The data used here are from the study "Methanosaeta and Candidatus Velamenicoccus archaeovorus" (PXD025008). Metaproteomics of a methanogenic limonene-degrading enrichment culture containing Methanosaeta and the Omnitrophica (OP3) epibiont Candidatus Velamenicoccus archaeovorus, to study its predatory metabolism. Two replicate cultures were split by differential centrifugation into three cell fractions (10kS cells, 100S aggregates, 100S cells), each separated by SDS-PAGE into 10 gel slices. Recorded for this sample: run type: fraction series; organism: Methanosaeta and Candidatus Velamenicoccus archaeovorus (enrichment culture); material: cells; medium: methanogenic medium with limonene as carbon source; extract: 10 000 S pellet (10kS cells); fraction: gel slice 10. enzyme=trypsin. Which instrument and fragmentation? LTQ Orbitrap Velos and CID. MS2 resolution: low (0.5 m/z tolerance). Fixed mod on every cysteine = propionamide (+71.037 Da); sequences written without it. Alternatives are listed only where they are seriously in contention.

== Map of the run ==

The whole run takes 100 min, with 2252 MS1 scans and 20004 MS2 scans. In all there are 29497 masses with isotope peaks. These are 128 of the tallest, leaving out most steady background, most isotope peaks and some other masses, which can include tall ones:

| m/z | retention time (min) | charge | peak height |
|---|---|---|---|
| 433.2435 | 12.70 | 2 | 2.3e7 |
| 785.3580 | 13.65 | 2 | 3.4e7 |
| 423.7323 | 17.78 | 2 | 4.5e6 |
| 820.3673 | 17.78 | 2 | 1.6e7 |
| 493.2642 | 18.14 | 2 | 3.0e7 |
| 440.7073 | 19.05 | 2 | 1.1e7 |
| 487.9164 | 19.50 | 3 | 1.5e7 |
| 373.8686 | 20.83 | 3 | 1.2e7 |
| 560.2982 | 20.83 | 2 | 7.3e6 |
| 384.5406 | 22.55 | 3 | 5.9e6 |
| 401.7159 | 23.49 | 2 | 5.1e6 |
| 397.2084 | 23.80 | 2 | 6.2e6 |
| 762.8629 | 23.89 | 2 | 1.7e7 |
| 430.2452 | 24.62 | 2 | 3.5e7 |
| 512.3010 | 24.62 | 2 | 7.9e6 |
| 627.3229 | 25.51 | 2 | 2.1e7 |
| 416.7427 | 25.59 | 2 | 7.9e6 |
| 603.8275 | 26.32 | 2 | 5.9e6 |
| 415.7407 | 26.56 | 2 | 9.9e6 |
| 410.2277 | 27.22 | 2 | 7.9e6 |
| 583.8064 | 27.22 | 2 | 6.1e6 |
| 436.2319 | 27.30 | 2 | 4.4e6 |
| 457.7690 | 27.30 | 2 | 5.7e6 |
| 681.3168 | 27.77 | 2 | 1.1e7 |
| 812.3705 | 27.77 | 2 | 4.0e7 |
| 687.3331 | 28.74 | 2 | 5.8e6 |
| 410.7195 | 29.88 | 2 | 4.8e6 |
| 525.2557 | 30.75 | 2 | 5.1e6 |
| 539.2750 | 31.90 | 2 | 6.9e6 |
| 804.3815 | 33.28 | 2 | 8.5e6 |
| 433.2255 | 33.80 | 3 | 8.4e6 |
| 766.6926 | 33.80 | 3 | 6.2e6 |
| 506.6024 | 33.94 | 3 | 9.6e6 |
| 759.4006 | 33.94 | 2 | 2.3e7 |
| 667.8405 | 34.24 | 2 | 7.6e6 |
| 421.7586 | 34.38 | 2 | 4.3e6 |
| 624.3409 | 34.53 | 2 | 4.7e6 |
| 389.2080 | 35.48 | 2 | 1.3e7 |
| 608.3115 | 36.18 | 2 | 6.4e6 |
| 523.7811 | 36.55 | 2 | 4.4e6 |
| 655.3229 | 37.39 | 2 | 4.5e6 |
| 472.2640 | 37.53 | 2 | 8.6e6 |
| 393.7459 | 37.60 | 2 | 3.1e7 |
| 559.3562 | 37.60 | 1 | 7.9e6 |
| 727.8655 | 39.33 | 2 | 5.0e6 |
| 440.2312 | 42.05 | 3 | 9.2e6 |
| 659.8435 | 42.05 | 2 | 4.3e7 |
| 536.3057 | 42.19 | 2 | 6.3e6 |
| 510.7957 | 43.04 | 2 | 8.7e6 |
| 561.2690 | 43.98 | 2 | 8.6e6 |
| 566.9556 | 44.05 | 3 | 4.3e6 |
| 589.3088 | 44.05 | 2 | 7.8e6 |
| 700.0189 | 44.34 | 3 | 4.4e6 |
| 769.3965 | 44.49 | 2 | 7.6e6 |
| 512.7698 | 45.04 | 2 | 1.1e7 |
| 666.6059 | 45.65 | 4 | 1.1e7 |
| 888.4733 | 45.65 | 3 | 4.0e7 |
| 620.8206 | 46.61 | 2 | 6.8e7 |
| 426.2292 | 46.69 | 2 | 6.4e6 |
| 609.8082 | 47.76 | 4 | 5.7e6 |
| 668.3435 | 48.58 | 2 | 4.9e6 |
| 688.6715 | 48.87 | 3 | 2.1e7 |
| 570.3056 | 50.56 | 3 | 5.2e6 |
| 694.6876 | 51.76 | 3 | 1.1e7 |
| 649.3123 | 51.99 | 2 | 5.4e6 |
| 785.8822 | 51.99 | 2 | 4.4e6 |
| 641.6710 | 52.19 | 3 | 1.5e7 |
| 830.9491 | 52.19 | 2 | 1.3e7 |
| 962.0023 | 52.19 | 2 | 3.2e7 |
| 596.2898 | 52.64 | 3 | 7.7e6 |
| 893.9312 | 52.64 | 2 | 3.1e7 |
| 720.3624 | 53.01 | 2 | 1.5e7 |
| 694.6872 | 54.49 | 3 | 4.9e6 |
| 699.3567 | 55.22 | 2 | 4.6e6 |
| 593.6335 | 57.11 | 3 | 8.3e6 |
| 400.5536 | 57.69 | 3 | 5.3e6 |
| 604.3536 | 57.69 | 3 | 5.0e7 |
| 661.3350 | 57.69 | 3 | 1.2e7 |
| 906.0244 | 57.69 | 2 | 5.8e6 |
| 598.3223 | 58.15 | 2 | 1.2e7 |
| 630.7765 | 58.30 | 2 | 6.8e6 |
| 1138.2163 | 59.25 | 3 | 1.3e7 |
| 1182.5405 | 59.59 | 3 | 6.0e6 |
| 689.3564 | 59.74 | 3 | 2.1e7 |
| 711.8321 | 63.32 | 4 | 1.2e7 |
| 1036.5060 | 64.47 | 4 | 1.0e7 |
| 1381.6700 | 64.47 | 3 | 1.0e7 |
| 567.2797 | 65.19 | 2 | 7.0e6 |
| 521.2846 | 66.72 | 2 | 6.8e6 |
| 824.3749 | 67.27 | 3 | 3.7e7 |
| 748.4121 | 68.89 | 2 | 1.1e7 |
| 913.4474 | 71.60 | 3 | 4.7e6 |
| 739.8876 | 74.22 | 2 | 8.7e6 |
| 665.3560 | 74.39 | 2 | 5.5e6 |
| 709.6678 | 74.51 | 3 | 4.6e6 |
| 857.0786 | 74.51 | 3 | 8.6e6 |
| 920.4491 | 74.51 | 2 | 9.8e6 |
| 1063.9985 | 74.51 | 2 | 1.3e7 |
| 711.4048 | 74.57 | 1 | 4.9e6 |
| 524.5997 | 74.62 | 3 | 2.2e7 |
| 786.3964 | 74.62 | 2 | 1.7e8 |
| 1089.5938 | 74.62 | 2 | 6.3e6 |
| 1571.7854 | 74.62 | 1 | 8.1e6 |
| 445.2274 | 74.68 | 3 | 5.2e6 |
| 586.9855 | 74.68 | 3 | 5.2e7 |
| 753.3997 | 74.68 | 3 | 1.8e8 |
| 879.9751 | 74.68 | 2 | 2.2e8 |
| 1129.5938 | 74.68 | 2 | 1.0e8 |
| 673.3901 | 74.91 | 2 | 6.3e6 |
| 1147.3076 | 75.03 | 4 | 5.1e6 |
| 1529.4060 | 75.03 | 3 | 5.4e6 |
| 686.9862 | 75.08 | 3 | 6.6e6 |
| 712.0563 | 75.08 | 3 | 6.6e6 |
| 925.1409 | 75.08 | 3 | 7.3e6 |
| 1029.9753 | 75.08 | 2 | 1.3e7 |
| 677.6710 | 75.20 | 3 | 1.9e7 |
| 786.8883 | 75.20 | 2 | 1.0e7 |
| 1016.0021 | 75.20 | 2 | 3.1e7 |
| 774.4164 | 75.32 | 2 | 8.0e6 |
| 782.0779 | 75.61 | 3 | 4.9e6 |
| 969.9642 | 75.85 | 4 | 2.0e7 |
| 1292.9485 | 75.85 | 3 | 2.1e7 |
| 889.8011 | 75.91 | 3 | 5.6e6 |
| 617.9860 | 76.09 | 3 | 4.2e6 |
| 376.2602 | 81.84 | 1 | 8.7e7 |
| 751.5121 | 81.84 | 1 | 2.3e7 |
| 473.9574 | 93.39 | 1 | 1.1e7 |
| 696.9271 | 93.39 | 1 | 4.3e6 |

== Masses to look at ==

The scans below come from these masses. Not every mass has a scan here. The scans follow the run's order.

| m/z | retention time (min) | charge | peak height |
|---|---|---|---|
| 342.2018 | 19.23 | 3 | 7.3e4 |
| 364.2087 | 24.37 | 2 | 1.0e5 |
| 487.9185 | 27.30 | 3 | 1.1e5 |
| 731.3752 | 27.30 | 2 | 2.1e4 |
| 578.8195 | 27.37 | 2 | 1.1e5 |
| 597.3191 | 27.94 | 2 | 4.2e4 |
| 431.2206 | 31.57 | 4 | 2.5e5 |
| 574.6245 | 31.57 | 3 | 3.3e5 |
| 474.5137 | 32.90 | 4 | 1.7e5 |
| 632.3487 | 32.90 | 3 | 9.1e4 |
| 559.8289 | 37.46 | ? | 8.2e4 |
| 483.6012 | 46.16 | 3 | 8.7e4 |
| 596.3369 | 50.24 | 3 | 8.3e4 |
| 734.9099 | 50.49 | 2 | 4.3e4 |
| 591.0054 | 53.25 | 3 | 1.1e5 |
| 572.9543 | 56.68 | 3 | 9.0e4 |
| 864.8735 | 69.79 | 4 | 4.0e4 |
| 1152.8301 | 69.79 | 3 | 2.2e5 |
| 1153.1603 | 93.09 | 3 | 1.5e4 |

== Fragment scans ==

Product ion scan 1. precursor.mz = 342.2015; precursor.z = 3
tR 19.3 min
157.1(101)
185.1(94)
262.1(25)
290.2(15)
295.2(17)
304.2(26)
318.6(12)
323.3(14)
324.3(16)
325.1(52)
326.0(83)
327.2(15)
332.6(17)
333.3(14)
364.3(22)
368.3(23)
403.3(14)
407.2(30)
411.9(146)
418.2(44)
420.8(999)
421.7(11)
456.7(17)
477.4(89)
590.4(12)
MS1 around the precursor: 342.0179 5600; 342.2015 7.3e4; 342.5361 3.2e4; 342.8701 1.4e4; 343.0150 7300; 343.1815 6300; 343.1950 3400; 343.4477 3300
Fragment ions: 420.8 y8 2+; 411.9 y8-H2O 2+; 157.1 a2 or y1-H2O; 185.1 b2; 477.4 y9 2+; 418.2 y4; 407.2 a4; 304.2 b6 2+; 262.1 y2; 364.3 y7 2+
Likeliest peptide: ALLHATGVSR
ID confidence: high, 99%

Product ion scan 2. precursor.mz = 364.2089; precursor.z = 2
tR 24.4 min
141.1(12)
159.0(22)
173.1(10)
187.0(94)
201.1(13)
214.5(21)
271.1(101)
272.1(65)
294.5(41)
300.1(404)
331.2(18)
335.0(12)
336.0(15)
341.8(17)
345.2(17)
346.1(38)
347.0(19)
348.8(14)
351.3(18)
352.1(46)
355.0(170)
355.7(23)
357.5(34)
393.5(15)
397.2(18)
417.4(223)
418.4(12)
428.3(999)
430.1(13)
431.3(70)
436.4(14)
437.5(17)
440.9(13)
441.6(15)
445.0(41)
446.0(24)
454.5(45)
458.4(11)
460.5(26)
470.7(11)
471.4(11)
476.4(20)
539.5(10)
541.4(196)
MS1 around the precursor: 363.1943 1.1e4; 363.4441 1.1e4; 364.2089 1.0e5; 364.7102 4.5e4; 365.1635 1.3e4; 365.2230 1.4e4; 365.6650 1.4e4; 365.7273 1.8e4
Fragment ions: 428.3 y4; 300.1 b3; 541.4 y5; 355.0 precursor-H2O 2+; 271.1 y5 2+; 187.0 b2; 159.0 a2
Likeliest peptide: GEIPGVR
ID confidence: high, 98%

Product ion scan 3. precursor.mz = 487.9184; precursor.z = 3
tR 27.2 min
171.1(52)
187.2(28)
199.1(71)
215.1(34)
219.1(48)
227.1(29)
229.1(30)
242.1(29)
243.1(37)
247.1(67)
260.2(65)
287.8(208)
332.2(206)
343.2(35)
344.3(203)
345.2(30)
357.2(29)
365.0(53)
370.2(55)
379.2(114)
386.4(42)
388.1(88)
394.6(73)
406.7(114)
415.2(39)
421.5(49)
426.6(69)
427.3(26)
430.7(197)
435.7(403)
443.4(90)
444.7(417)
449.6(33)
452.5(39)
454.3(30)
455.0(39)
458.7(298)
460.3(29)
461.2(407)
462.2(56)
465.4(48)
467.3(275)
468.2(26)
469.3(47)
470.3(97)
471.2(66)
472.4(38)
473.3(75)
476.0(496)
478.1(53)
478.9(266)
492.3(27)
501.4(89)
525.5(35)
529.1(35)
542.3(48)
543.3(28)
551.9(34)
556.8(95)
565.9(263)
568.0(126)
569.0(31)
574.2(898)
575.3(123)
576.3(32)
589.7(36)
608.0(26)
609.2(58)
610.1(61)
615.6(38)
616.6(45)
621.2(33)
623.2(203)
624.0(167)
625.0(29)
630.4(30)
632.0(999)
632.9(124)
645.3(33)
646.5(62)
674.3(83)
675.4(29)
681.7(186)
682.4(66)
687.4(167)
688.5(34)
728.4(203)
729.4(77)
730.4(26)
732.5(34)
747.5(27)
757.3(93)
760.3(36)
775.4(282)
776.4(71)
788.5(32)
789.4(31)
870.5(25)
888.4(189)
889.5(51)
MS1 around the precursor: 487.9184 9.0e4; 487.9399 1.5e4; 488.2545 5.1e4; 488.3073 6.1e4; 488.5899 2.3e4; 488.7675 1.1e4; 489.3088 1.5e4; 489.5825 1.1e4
Fragment ions: 574.2 y6; 444.7 b8 2+; 461.2 y5; 435.7 b8-H2O 2+; 775.4 b7; 565.9 b10 2+; 332.2 y4; 344.3 y7 2+; 888.4 b8; 687.4 y7; 575.3 y6 M+1; 379.2 b7-H2O 2+; 556.8 b10-H2O 2+; 757.3 b7-H2O; 501.4 b9 2+; 388.1 b7 2+; 674.3 b6; 776.4 b7 M+1; 462.2 y5 M+1; 343.2 b3; 688.5 y7 M+1; 215.1 b2; 675.4 b6 M+1
Likeliest peptide: VDKDDTTIIEGAGK
ID confidence: high, 99%

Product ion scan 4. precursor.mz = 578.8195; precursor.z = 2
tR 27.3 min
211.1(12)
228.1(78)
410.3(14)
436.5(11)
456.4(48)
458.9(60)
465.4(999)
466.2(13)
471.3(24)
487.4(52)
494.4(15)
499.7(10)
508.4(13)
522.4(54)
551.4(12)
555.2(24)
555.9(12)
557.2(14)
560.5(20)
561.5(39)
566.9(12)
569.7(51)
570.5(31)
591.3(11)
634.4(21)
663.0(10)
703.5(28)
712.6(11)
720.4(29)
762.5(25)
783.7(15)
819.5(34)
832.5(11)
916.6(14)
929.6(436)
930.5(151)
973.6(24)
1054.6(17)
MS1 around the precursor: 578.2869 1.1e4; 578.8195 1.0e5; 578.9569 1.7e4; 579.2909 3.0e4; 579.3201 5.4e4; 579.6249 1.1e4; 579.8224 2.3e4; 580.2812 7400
Fragment ions: 465.4 y8 2+; 929.6 y8; 930.5 y8 M+1; 228.1 b2; 522.4 y9 2+; 456.4 y8-H2O 2+; 703.5 y6; 471.3 y4-NH3; 555.2 b5
Likeliest peptide: INPETNTLVR
ID confidence: high, 99%

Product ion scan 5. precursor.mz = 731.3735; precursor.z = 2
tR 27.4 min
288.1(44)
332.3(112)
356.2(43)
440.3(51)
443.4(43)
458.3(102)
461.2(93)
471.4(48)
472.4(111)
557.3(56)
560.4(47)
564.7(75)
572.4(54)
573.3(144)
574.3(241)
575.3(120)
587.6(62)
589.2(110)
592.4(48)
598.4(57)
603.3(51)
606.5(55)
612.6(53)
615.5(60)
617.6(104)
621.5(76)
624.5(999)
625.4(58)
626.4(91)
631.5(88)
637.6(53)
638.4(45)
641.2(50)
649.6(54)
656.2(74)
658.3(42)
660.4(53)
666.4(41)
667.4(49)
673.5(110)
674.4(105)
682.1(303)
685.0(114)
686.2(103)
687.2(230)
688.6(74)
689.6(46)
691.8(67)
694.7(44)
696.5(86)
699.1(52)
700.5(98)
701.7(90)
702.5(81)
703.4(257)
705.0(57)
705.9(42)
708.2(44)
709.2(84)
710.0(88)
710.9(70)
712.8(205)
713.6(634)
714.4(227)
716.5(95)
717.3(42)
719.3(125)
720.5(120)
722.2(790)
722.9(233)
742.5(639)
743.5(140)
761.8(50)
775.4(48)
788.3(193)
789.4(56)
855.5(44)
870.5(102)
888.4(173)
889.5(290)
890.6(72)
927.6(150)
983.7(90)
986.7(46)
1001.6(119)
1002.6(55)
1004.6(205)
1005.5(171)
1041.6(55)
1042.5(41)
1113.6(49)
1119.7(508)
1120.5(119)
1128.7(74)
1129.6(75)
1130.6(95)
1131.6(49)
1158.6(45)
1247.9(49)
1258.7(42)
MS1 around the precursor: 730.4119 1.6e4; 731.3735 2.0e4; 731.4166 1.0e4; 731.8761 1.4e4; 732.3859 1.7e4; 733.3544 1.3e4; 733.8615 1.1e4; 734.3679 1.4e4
The same neutral mass as scan 3, in a different charge state and at about the same time. Shared peaks include scan 3's b7, b8, y4, y5, y6 and y7.
Fragment ions: 624.5 y12 2+; 722.2 precursor-H2O 2+; 1119.7 y11; 682.1 y13 2+; 889.5 y9; 574.3 y6; 687.2 y7; 1004.6 y10; 788.3 y8; 888.4 b8; 573.3 b5; 575.3 y6 M+1; 1120.5 y11 M+1; 1001.6 b9; 332.3 y4; 458.3 b4; 870.5 b8-H2O; 1130.6 b10; 461.2 y5; 656.2 b6-H2O; 890.6 y9 M+1; 557.3 y6-NH3; 789.4 y8 M+1; 1002.6 b9 M+1; 440.3 b4-H2O; 1113.6 b10-NH3; 1131.6 b10 M+1; 775.4 b7; 986.7 y10-H2O; 1258.7 b12
Likeliest peptide: VDKDDTTIIEGAGK
ID confidence: high, 99%

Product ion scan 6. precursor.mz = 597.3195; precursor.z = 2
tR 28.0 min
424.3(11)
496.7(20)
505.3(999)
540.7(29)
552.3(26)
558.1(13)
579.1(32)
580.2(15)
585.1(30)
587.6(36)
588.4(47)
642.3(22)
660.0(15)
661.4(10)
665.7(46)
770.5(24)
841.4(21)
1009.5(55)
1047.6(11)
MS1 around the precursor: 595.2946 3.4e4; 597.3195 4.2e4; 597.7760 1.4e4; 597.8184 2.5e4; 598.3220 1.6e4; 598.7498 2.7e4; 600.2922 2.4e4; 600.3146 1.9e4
Fragment ions: 505.3 y9 2+; 1009.5 y9; 588.4 precursor-H2O 2+; 540.7 y10 2+; 552.3 b6; 770.5 y6; 642.3 y5; 841.4 y7; 1047.6 b10; 424.3 b5
Likeliest peptide: IAPAAQGQFYK
ID confidence: high, 99%

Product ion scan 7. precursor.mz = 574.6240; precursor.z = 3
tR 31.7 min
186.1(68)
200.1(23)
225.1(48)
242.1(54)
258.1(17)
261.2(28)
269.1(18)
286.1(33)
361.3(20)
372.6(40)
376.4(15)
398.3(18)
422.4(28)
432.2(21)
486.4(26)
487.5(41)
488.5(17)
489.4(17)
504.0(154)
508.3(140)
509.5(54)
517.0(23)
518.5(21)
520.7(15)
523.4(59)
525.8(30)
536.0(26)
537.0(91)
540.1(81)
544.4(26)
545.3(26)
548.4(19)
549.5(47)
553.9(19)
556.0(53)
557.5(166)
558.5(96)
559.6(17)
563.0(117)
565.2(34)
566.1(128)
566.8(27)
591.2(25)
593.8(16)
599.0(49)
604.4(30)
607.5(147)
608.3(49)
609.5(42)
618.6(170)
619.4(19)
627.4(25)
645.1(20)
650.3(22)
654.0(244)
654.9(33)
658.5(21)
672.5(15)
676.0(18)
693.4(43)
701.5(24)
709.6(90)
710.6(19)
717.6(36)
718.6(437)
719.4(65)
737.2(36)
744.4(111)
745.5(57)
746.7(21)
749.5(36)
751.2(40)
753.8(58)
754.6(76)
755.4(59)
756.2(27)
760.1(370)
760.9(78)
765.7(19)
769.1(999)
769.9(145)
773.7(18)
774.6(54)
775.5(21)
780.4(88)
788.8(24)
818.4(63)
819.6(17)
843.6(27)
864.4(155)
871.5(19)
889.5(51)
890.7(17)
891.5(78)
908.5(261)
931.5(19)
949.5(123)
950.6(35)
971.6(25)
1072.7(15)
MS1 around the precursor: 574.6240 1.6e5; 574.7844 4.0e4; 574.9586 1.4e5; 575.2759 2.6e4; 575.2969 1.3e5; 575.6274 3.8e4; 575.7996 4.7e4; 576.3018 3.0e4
Fragment ions: 769.1 y13 2+; 718.6 y12 2+; 760.1 y13-H2O 2+; 654.0 y11 2+; 618.6 y10 2+; 607.5 y5; 508.3 y4; 744.4 y6; 537.0 y9 2+; 709.6 y12-H2O 2+ or b13 2+; 186.1 b2; 745.5 y6 M+1; 774.6 b14 2+; 509.5 y4 M+1; 608.3 y5 M+1; 286.1 y2-H2O; 422.4 y7 2+; 843.6 y7; 486.4 y8 2+; 971.6 y8; 650.3 b6; 361.3 y3
Likeliest peptide: GKTEAYTQVHVFGER
ID confidence: high, 99%

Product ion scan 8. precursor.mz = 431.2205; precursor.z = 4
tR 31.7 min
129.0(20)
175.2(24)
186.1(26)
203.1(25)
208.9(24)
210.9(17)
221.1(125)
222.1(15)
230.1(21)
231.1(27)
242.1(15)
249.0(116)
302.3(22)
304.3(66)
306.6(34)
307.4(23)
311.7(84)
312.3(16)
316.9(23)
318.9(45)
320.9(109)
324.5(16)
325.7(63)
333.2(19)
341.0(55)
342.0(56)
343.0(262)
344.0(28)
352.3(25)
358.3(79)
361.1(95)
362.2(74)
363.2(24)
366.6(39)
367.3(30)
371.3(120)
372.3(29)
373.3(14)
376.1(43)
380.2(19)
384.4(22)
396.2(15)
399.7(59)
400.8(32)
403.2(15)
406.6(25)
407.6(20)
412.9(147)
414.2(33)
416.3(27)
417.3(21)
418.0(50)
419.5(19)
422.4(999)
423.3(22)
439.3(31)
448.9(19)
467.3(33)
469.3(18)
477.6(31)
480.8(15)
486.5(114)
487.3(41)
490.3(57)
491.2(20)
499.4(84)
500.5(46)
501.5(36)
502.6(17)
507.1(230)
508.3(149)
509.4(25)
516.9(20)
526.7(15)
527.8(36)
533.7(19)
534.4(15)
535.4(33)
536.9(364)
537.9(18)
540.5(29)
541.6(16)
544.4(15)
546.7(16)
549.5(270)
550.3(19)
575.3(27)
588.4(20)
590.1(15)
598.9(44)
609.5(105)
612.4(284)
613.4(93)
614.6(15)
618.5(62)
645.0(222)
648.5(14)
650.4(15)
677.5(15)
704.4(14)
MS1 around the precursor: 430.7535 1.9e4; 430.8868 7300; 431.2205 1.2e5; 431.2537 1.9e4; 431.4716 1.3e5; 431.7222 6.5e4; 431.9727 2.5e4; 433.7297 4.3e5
The same neutral mass as scan 7, in a different charge state and at about the same time. The peaks in common include scan 7's b2, y3, y7 2+, y8 2+ and y9 2+.
Fragment ions: 422.4 y7 2+; 536.9 y9 2+; 549.5 b10-H2O 2+; 645.0 y11-H2O 2+; 412.9 y10 3+; 486.5 y8 2+; 609.5 y10-H2O 2+; 361.1 y3; 416.3 b4; 186.1 b2; 175.2 y1
Likeliest peptide: GKTEAYTQVHVFGER
ID confidence: high, 99%

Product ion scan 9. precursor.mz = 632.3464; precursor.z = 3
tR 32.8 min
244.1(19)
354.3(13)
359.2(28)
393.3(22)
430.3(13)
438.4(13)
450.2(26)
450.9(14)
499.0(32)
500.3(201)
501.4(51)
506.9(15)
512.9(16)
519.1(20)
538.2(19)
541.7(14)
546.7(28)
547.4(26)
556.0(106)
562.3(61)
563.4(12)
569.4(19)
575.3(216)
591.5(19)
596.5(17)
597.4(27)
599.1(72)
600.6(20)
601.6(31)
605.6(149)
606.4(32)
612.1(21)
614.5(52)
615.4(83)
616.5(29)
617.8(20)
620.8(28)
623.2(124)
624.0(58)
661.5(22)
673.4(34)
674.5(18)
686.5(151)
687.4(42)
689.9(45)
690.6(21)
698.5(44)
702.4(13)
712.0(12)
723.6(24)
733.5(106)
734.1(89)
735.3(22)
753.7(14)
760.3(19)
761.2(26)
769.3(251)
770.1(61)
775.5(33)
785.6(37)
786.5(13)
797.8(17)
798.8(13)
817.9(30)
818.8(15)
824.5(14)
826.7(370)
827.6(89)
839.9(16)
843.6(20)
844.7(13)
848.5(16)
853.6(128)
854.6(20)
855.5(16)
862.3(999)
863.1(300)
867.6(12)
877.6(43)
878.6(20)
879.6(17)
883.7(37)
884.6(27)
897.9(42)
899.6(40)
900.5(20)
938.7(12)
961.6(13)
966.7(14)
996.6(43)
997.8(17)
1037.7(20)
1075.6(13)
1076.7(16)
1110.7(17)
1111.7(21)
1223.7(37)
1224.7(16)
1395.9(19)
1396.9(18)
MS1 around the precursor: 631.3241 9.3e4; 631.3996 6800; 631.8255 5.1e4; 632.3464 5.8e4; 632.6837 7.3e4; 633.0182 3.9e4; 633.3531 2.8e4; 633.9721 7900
Fragment ions: 862.3 y16 2+; 826.7 y15 2+; 769.3 y14 2+; 575.3 y16 3+; 500.3 y4; 686.5 y6; 605.6 b12 2+; 556.0 b11 2+; 733.5 y13 2+; 615.4 y5; 501.4 y4 M+1; 698.5 b14 2+; 996.6 b10; 687.4 y6 M+1; 899.6 y8; 785.6 y7; 673.4 b7; 499.0 b10 2+; 616.5 y5 M+1; 359.2 b4; 597.4 y5-H2O; 393.3 y7 2+; 612.1 y11 2+; 900.5 y8 M+1; 674.5 b7 M+1; 997.8 b10 M+1; 786.5 y7 M+1
Likeliest peptide: TAADASRPLLNVADPQKK
ID confidence: high, 99%

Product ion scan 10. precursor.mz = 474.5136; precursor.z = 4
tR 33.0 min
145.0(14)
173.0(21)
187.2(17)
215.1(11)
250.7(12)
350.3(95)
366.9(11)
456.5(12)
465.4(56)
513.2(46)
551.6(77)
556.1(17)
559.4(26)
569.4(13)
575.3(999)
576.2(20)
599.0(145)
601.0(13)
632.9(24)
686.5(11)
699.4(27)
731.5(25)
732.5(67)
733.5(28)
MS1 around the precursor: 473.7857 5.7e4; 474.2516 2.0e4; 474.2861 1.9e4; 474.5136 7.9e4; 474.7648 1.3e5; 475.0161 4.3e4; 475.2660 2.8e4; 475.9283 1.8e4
Fragment ions: 575.3 y16 3+; 599.0 y17 3+; 551.6 y15 3+; 513.2 y14 3+; 173.0 b2
Likeliest peptide: TAADASRPLLNVADPQKK
ID confidence: fairly high, 90%

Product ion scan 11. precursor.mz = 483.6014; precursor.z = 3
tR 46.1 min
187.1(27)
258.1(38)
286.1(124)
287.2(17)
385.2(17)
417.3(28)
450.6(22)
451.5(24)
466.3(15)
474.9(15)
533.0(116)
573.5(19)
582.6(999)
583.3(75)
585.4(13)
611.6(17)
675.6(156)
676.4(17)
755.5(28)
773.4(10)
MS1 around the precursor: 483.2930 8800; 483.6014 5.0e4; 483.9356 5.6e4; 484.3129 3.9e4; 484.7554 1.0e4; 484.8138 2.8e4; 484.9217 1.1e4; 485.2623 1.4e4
Fragment ions: 582.6 y10 2+; 675.6 y11 2+; 286.1 b2; 533.0 y9 2+; 258.1 a2; 755.5 y7-H2O; 417.3 y3; 450.6 y11 3+; 385.2 b3; 773.4 y7
Likeliest peptide: VWVYKGDALLER
ID confidence: high, 99%

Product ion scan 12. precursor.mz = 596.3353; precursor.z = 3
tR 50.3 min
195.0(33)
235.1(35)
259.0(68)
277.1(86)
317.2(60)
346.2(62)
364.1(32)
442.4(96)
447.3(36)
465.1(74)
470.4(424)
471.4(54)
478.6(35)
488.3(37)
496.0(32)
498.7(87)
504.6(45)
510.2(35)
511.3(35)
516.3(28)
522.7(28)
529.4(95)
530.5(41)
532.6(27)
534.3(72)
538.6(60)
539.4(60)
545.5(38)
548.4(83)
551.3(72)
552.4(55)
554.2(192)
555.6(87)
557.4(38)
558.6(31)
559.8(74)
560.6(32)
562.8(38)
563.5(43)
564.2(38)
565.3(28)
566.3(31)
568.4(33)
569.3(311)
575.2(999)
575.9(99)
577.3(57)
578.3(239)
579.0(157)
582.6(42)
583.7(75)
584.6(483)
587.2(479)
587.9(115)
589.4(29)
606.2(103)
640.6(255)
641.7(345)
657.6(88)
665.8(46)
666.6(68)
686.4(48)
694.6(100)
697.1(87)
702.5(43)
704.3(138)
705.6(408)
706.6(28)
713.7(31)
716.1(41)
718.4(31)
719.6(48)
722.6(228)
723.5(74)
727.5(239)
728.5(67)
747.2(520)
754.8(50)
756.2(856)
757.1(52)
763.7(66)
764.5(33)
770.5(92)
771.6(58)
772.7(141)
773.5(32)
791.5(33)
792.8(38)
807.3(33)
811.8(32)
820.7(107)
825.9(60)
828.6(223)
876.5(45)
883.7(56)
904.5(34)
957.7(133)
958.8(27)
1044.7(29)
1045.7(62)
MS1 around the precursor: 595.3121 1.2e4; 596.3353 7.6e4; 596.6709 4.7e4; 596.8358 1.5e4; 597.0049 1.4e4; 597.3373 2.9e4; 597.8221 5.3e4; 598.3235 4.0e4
Fragment ions: 756.2 y14 2+; 747.2 y14-H2O 2+; 705.6 y13 2+; 641.7 y12 2+; 820.7 y15 2+; 606.2 y11 2+; 442.4 y8 2+; 529.4 y5; 770.5 y7; 657.6 y6; 555.6 y10 2+; 277.1 b2; 317.2 y3; 771.6 y7 M+1; 577.3 b5; 883.7 y8; 530.5 y5 M+1; 904.5 b8
Likeliest peptide: M[Oxidation]ETQATLILIKPDGLK
ID confidence: high, 99%

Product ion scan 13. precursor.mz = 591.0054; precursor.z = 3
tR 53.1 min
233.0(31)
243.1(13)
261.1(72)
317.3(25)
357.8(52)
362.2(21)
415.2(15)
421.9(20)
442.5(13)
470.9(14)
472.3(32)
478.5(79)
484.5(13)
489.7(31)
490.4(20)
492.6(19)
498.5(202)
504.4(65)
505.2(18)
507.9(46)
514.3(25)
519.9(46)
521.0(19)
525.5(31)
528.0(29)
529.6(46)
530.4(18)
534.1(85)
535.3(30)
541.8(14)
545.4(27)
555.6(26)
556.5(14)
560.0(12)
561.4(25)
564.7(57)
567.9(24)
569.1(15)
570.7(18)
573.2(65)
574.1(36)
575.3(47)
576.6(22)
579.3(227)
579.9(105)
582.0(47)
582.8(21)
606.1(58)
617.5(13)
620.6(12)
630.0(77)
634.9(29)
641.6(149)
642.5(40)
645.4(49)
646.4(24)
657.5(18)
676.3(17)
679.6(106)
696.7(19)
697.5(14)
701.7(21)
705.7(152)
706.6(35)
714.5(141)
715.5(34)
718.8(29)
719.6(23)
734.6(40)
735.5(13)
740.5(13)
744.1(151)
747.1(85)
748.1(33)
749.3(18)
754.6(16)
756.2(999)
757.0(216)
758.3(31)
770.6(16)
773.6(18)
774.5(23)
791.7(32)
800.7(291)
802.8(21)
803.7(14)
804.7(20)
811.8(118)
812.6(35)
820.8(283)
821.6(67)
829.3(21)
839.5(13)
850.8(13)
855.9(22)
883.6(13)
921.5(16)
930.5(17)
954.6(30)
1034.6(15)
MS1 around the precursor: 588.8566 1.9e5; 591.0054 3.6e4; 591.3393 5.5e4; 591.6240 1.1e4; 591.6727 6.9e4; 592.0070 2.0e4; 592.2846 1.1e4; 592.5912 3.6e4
Against scan 12, the neutral mass is about 15.99 Da lighter. Shared peaks include that scan's y3, y10 2+, y11 2+, y12 2+, y13 2+, y14 2+ and y15 2+. Shifted by that mass: that scan's b2 to 261.1.
Fragment ions: 756.2 y14 2+; 820.8 y15 2+; 498.5 y14-H2O 3+ or y9 2+; 705.7 y13 2+; 641.6 y12 2+; 811.8 y15-H2O 2+; 261.1 b2; 606.1 y11 2+; 555.6 y10 2+; 317.3 y3; 362.2 b3
Likeliest peptide: METQATLILIKPDGLK
ID confidence: high, 99%

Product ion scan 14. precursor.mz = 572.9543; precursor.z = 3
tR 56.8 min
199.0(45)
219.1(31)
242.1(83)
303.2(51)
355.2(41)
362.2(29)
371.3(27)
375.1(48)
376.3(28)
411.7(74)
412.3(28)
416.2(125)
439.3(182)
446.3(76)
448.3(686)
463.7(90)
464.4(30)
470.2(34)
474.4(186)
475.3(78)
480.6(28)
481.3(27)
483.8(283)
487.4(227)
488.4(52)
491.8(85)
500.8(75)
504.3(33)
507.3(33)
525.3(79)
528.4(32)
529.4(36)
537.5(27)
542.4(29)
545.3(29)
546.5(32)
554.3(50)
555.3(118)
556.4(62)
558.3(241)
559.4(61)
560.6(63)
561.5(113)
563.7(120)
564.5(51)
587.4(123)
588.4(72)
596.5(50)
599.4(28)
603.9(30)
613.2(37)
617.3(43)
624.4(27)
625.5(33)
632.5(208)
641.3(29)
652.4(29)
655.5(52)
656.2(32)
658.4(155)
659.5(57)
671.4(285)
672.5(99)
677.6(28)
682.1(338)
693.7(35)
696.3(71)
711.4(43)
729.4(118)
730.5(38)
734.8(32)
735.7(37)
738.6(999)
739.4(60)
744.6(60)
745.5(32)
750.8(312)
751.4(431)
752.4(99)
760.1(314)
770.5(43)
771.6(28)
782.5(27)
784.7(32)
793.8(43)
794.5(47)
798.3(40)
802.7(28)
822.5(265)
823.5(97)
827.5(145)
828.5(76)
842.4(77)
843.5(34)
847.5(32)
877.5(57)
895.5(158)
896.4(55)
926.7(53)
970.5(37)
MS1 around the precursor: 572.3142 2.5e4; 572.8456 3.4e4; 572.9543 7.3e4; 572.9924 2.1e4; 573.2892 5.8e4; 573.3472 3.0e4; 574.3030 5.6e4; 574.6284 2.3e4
Fragment ions: 448.3 y8 2+; 751.4 b6; 760.1 y13 2+; 483.8 y9 2+; 822.5 b7; 439.3 y8-H2O 2+; 895.5 y8; 561.5 b10 2+; 752.4 b6 M+1; 823.5 b7 M+1; 525.3 y4; 896.4 y8 M+1; 711.4 y6; 798.3 y7; 362.2 y3
Likeliest peptide: VVFELYAPSDAYSQK
ID confidence: high, 99%

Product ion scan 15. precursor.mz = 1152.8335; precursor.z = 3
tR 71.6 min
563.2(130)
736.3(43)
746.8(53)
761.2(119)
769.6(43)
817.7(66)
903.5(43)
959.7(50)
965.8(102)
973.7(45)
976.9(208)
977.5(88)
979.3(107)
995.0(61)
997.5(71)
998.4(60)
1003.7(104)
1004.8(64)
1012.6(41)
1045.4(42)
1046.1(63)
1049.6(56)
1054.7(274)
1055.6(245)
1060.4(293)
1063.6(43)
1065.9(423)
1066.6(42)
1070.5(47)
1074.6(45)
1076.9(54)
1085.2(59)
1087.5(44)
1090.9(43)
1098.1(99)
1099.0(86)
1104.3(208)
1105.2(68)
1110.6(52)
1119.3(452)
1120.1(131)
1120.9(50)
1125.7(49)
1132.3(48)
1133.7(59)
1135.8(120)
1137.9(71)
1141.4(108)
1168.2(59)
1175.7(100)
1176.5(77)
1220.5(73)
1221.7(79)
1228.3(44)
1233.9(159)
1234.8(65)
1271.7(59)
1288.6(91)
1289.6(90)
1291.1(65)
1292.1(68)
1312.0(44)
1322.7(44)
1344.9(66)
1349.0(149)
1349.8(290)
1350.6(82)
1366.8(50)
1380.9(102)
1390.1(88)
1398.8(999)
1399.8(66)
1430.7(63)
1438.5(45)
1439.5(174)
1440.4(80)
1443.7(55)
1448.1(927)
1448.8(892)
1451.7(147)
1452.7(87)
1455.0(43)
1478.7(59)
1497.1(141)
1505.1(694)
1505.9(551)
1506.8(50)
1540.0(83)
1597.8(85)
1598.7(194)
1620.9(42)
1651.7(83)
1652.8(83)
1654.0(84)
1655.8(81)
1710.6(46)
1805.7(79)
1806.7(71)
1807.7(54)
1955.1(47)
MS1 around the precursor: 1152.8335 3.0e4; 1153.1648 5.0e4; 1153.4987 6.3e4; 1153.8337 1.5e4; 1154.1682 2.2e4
Fragment ions: 1448.1 b28 2+; 1505.1 b29 2+; 1119.3 b21 2+; 1065.9 b30 3+; 1060.4 b10 or y30-H2O 3+; 1349.8 y12; 1054.7 b20 2+; 976.9 b18 2+; 1104.3 b31 3+; 1598.7 y30 2+; 1233.9 b24 2+; 1349.0 b26 2+; 1451.7 b13; 563.2 y4; 1003.7 y19 2+ or b29 3+; 965.8 b28 3+; 1175.7 b11; 1288.6 b12; 1289.6 b12 M+1; 1452.7 b13 M+1; 1597.8 b30 2+; 1652.8 b15 M+1; 1651.7 b15; 1805.7 y17; 1220.5 y11; 1806.7 y17 M+1; 1344.9 y25 2+; 1291.1 b25 2+; 1430.7 y13-H2O; 1085.2 y20 2+; 769.6 b7; 903.5 y17 2+; 1620.9 y15
Likeliest peptide: YPGEHNAGSFDLYSLGKDGVEGGDDDVVNWDE
ID confidence: high, 99%

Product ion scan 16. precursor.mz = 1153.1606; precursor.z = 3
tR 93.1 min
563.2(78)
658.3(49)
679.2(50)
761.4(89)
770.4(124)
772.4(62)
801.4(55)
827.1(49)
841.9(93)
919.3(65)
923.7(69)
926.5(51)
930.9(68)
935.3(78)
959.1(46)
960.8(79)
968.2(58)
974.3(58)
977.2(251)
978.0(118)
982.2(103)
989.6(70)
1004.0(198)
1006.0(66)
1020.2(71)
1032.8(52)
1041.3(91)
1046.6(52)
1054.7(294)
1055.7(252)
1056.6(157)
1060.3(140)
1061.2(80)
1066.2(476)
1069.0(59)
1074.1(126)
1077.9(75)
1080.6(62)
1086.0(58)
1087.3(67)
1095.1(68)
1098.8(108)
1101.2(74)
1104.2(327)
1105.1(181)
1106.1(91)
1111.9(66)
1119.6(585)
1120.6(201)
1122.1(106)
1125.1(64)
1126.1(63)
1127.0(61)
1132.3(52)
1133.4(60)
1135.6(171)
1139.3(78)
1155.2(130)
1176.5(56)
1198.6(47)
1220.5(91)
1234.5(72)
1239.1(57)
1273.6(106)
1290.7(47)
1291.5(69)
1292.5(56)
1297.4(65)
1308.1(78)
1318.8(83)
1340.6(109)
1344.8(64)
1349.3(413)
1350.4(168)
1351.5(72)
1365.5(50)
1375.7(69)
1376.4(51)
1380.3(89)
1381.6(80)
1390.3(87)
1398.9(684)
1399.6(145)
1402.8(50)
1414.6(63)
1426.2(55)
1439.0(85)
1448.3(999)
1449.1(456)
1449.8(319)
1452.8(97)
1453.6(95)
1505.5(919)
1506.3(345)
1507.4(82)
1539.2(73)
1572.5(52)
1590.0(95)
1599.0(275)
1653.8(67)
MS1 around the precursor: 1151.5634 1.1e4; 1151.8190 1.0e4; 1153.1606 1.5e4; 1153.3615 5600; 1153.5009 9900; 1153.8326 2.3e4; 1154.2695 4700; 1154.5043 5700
Compared with scan 15, the neutral mass is about 0.98 Da heavier. Recurring here: scan 15's b20 2+, b21 2+, b25 2+, b31 3+, y4, y11, y12 and y30 2+.
Fragment ions: 1448.3 y13 or b28 2+; 1505.5 y14; 1398.9 b27 2+; 1119.6 b21 2+; 1066.2 b30 3+ or y30 3+; 1349.3 y12; 1506.3 y14 M+1; 1104.2 b31 3+; 1054.7 b20 2+; 1599.0 y30 2+; 977.2 b18 2+; 1350.4 y12 M+1; 770.4 b14 2+ or b7; 1098.8 y31 3+; 1220.5 y11; 1380.3 y26 2+; 1439.0 b28-H2O 2+; 563.2 y4; 1291.5 b25 2+; 919.3 b17 2+; 974.3 y8-NH3; 827.1 b8
Likeliest peptide: YPGEHN[Deamidated]AGSFDLYSLGKDGVEGGDDDVVNWDE
ID confidence: medium, 65%

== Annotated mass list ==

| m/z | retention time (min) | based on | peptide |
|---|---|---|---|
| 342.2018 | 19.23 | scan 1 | ALLHATGVSR |
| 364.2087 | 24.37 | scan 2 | GEIPGVR |
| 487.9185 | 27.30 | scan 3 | VDKDDTTIIEGAGK |
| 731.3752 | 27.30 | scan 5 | VDKDDTTIIEGAGK |
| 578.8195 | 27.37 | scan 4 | INPETNTLVR |
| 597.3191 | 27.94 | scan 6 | IAPAAQGQFYK |
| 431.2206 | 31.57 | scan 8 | GKTEAYTQVHVFGER |
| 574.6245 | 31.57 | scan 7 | GKTEAYTQVHVFGER |
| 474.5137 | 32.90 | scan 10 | TAADASRPLLNVADPQKK |
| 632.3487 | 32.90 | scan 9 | TAADASRPLLNVADPQKK |
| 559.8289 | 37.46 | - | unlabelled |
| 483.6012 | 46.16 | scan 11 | VWVYKGDALLER |
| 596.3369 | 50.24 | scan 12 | M[Oxidation]ETQATLILIKPDGLK |
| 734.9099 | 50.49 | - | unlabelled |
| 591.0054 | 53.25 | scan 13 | METQATLILIKPDGLK |
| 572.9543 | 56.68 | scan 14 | VVFELYAPSDAYSQK |
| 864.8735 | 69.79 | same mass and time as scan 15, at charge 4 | YPGEHNAGSFDLYSLGKDGVEGGDDDVVNWDE |
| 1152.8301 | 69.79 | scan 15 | YPGEHNAGSFDLYSLGKDGVEGGDDDVVNWDE |
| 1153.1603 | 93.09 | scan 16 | YPGEHN[Deamidated]AGSFDLYSLGKDGVEGGDDDVVNWDE (uncertain) |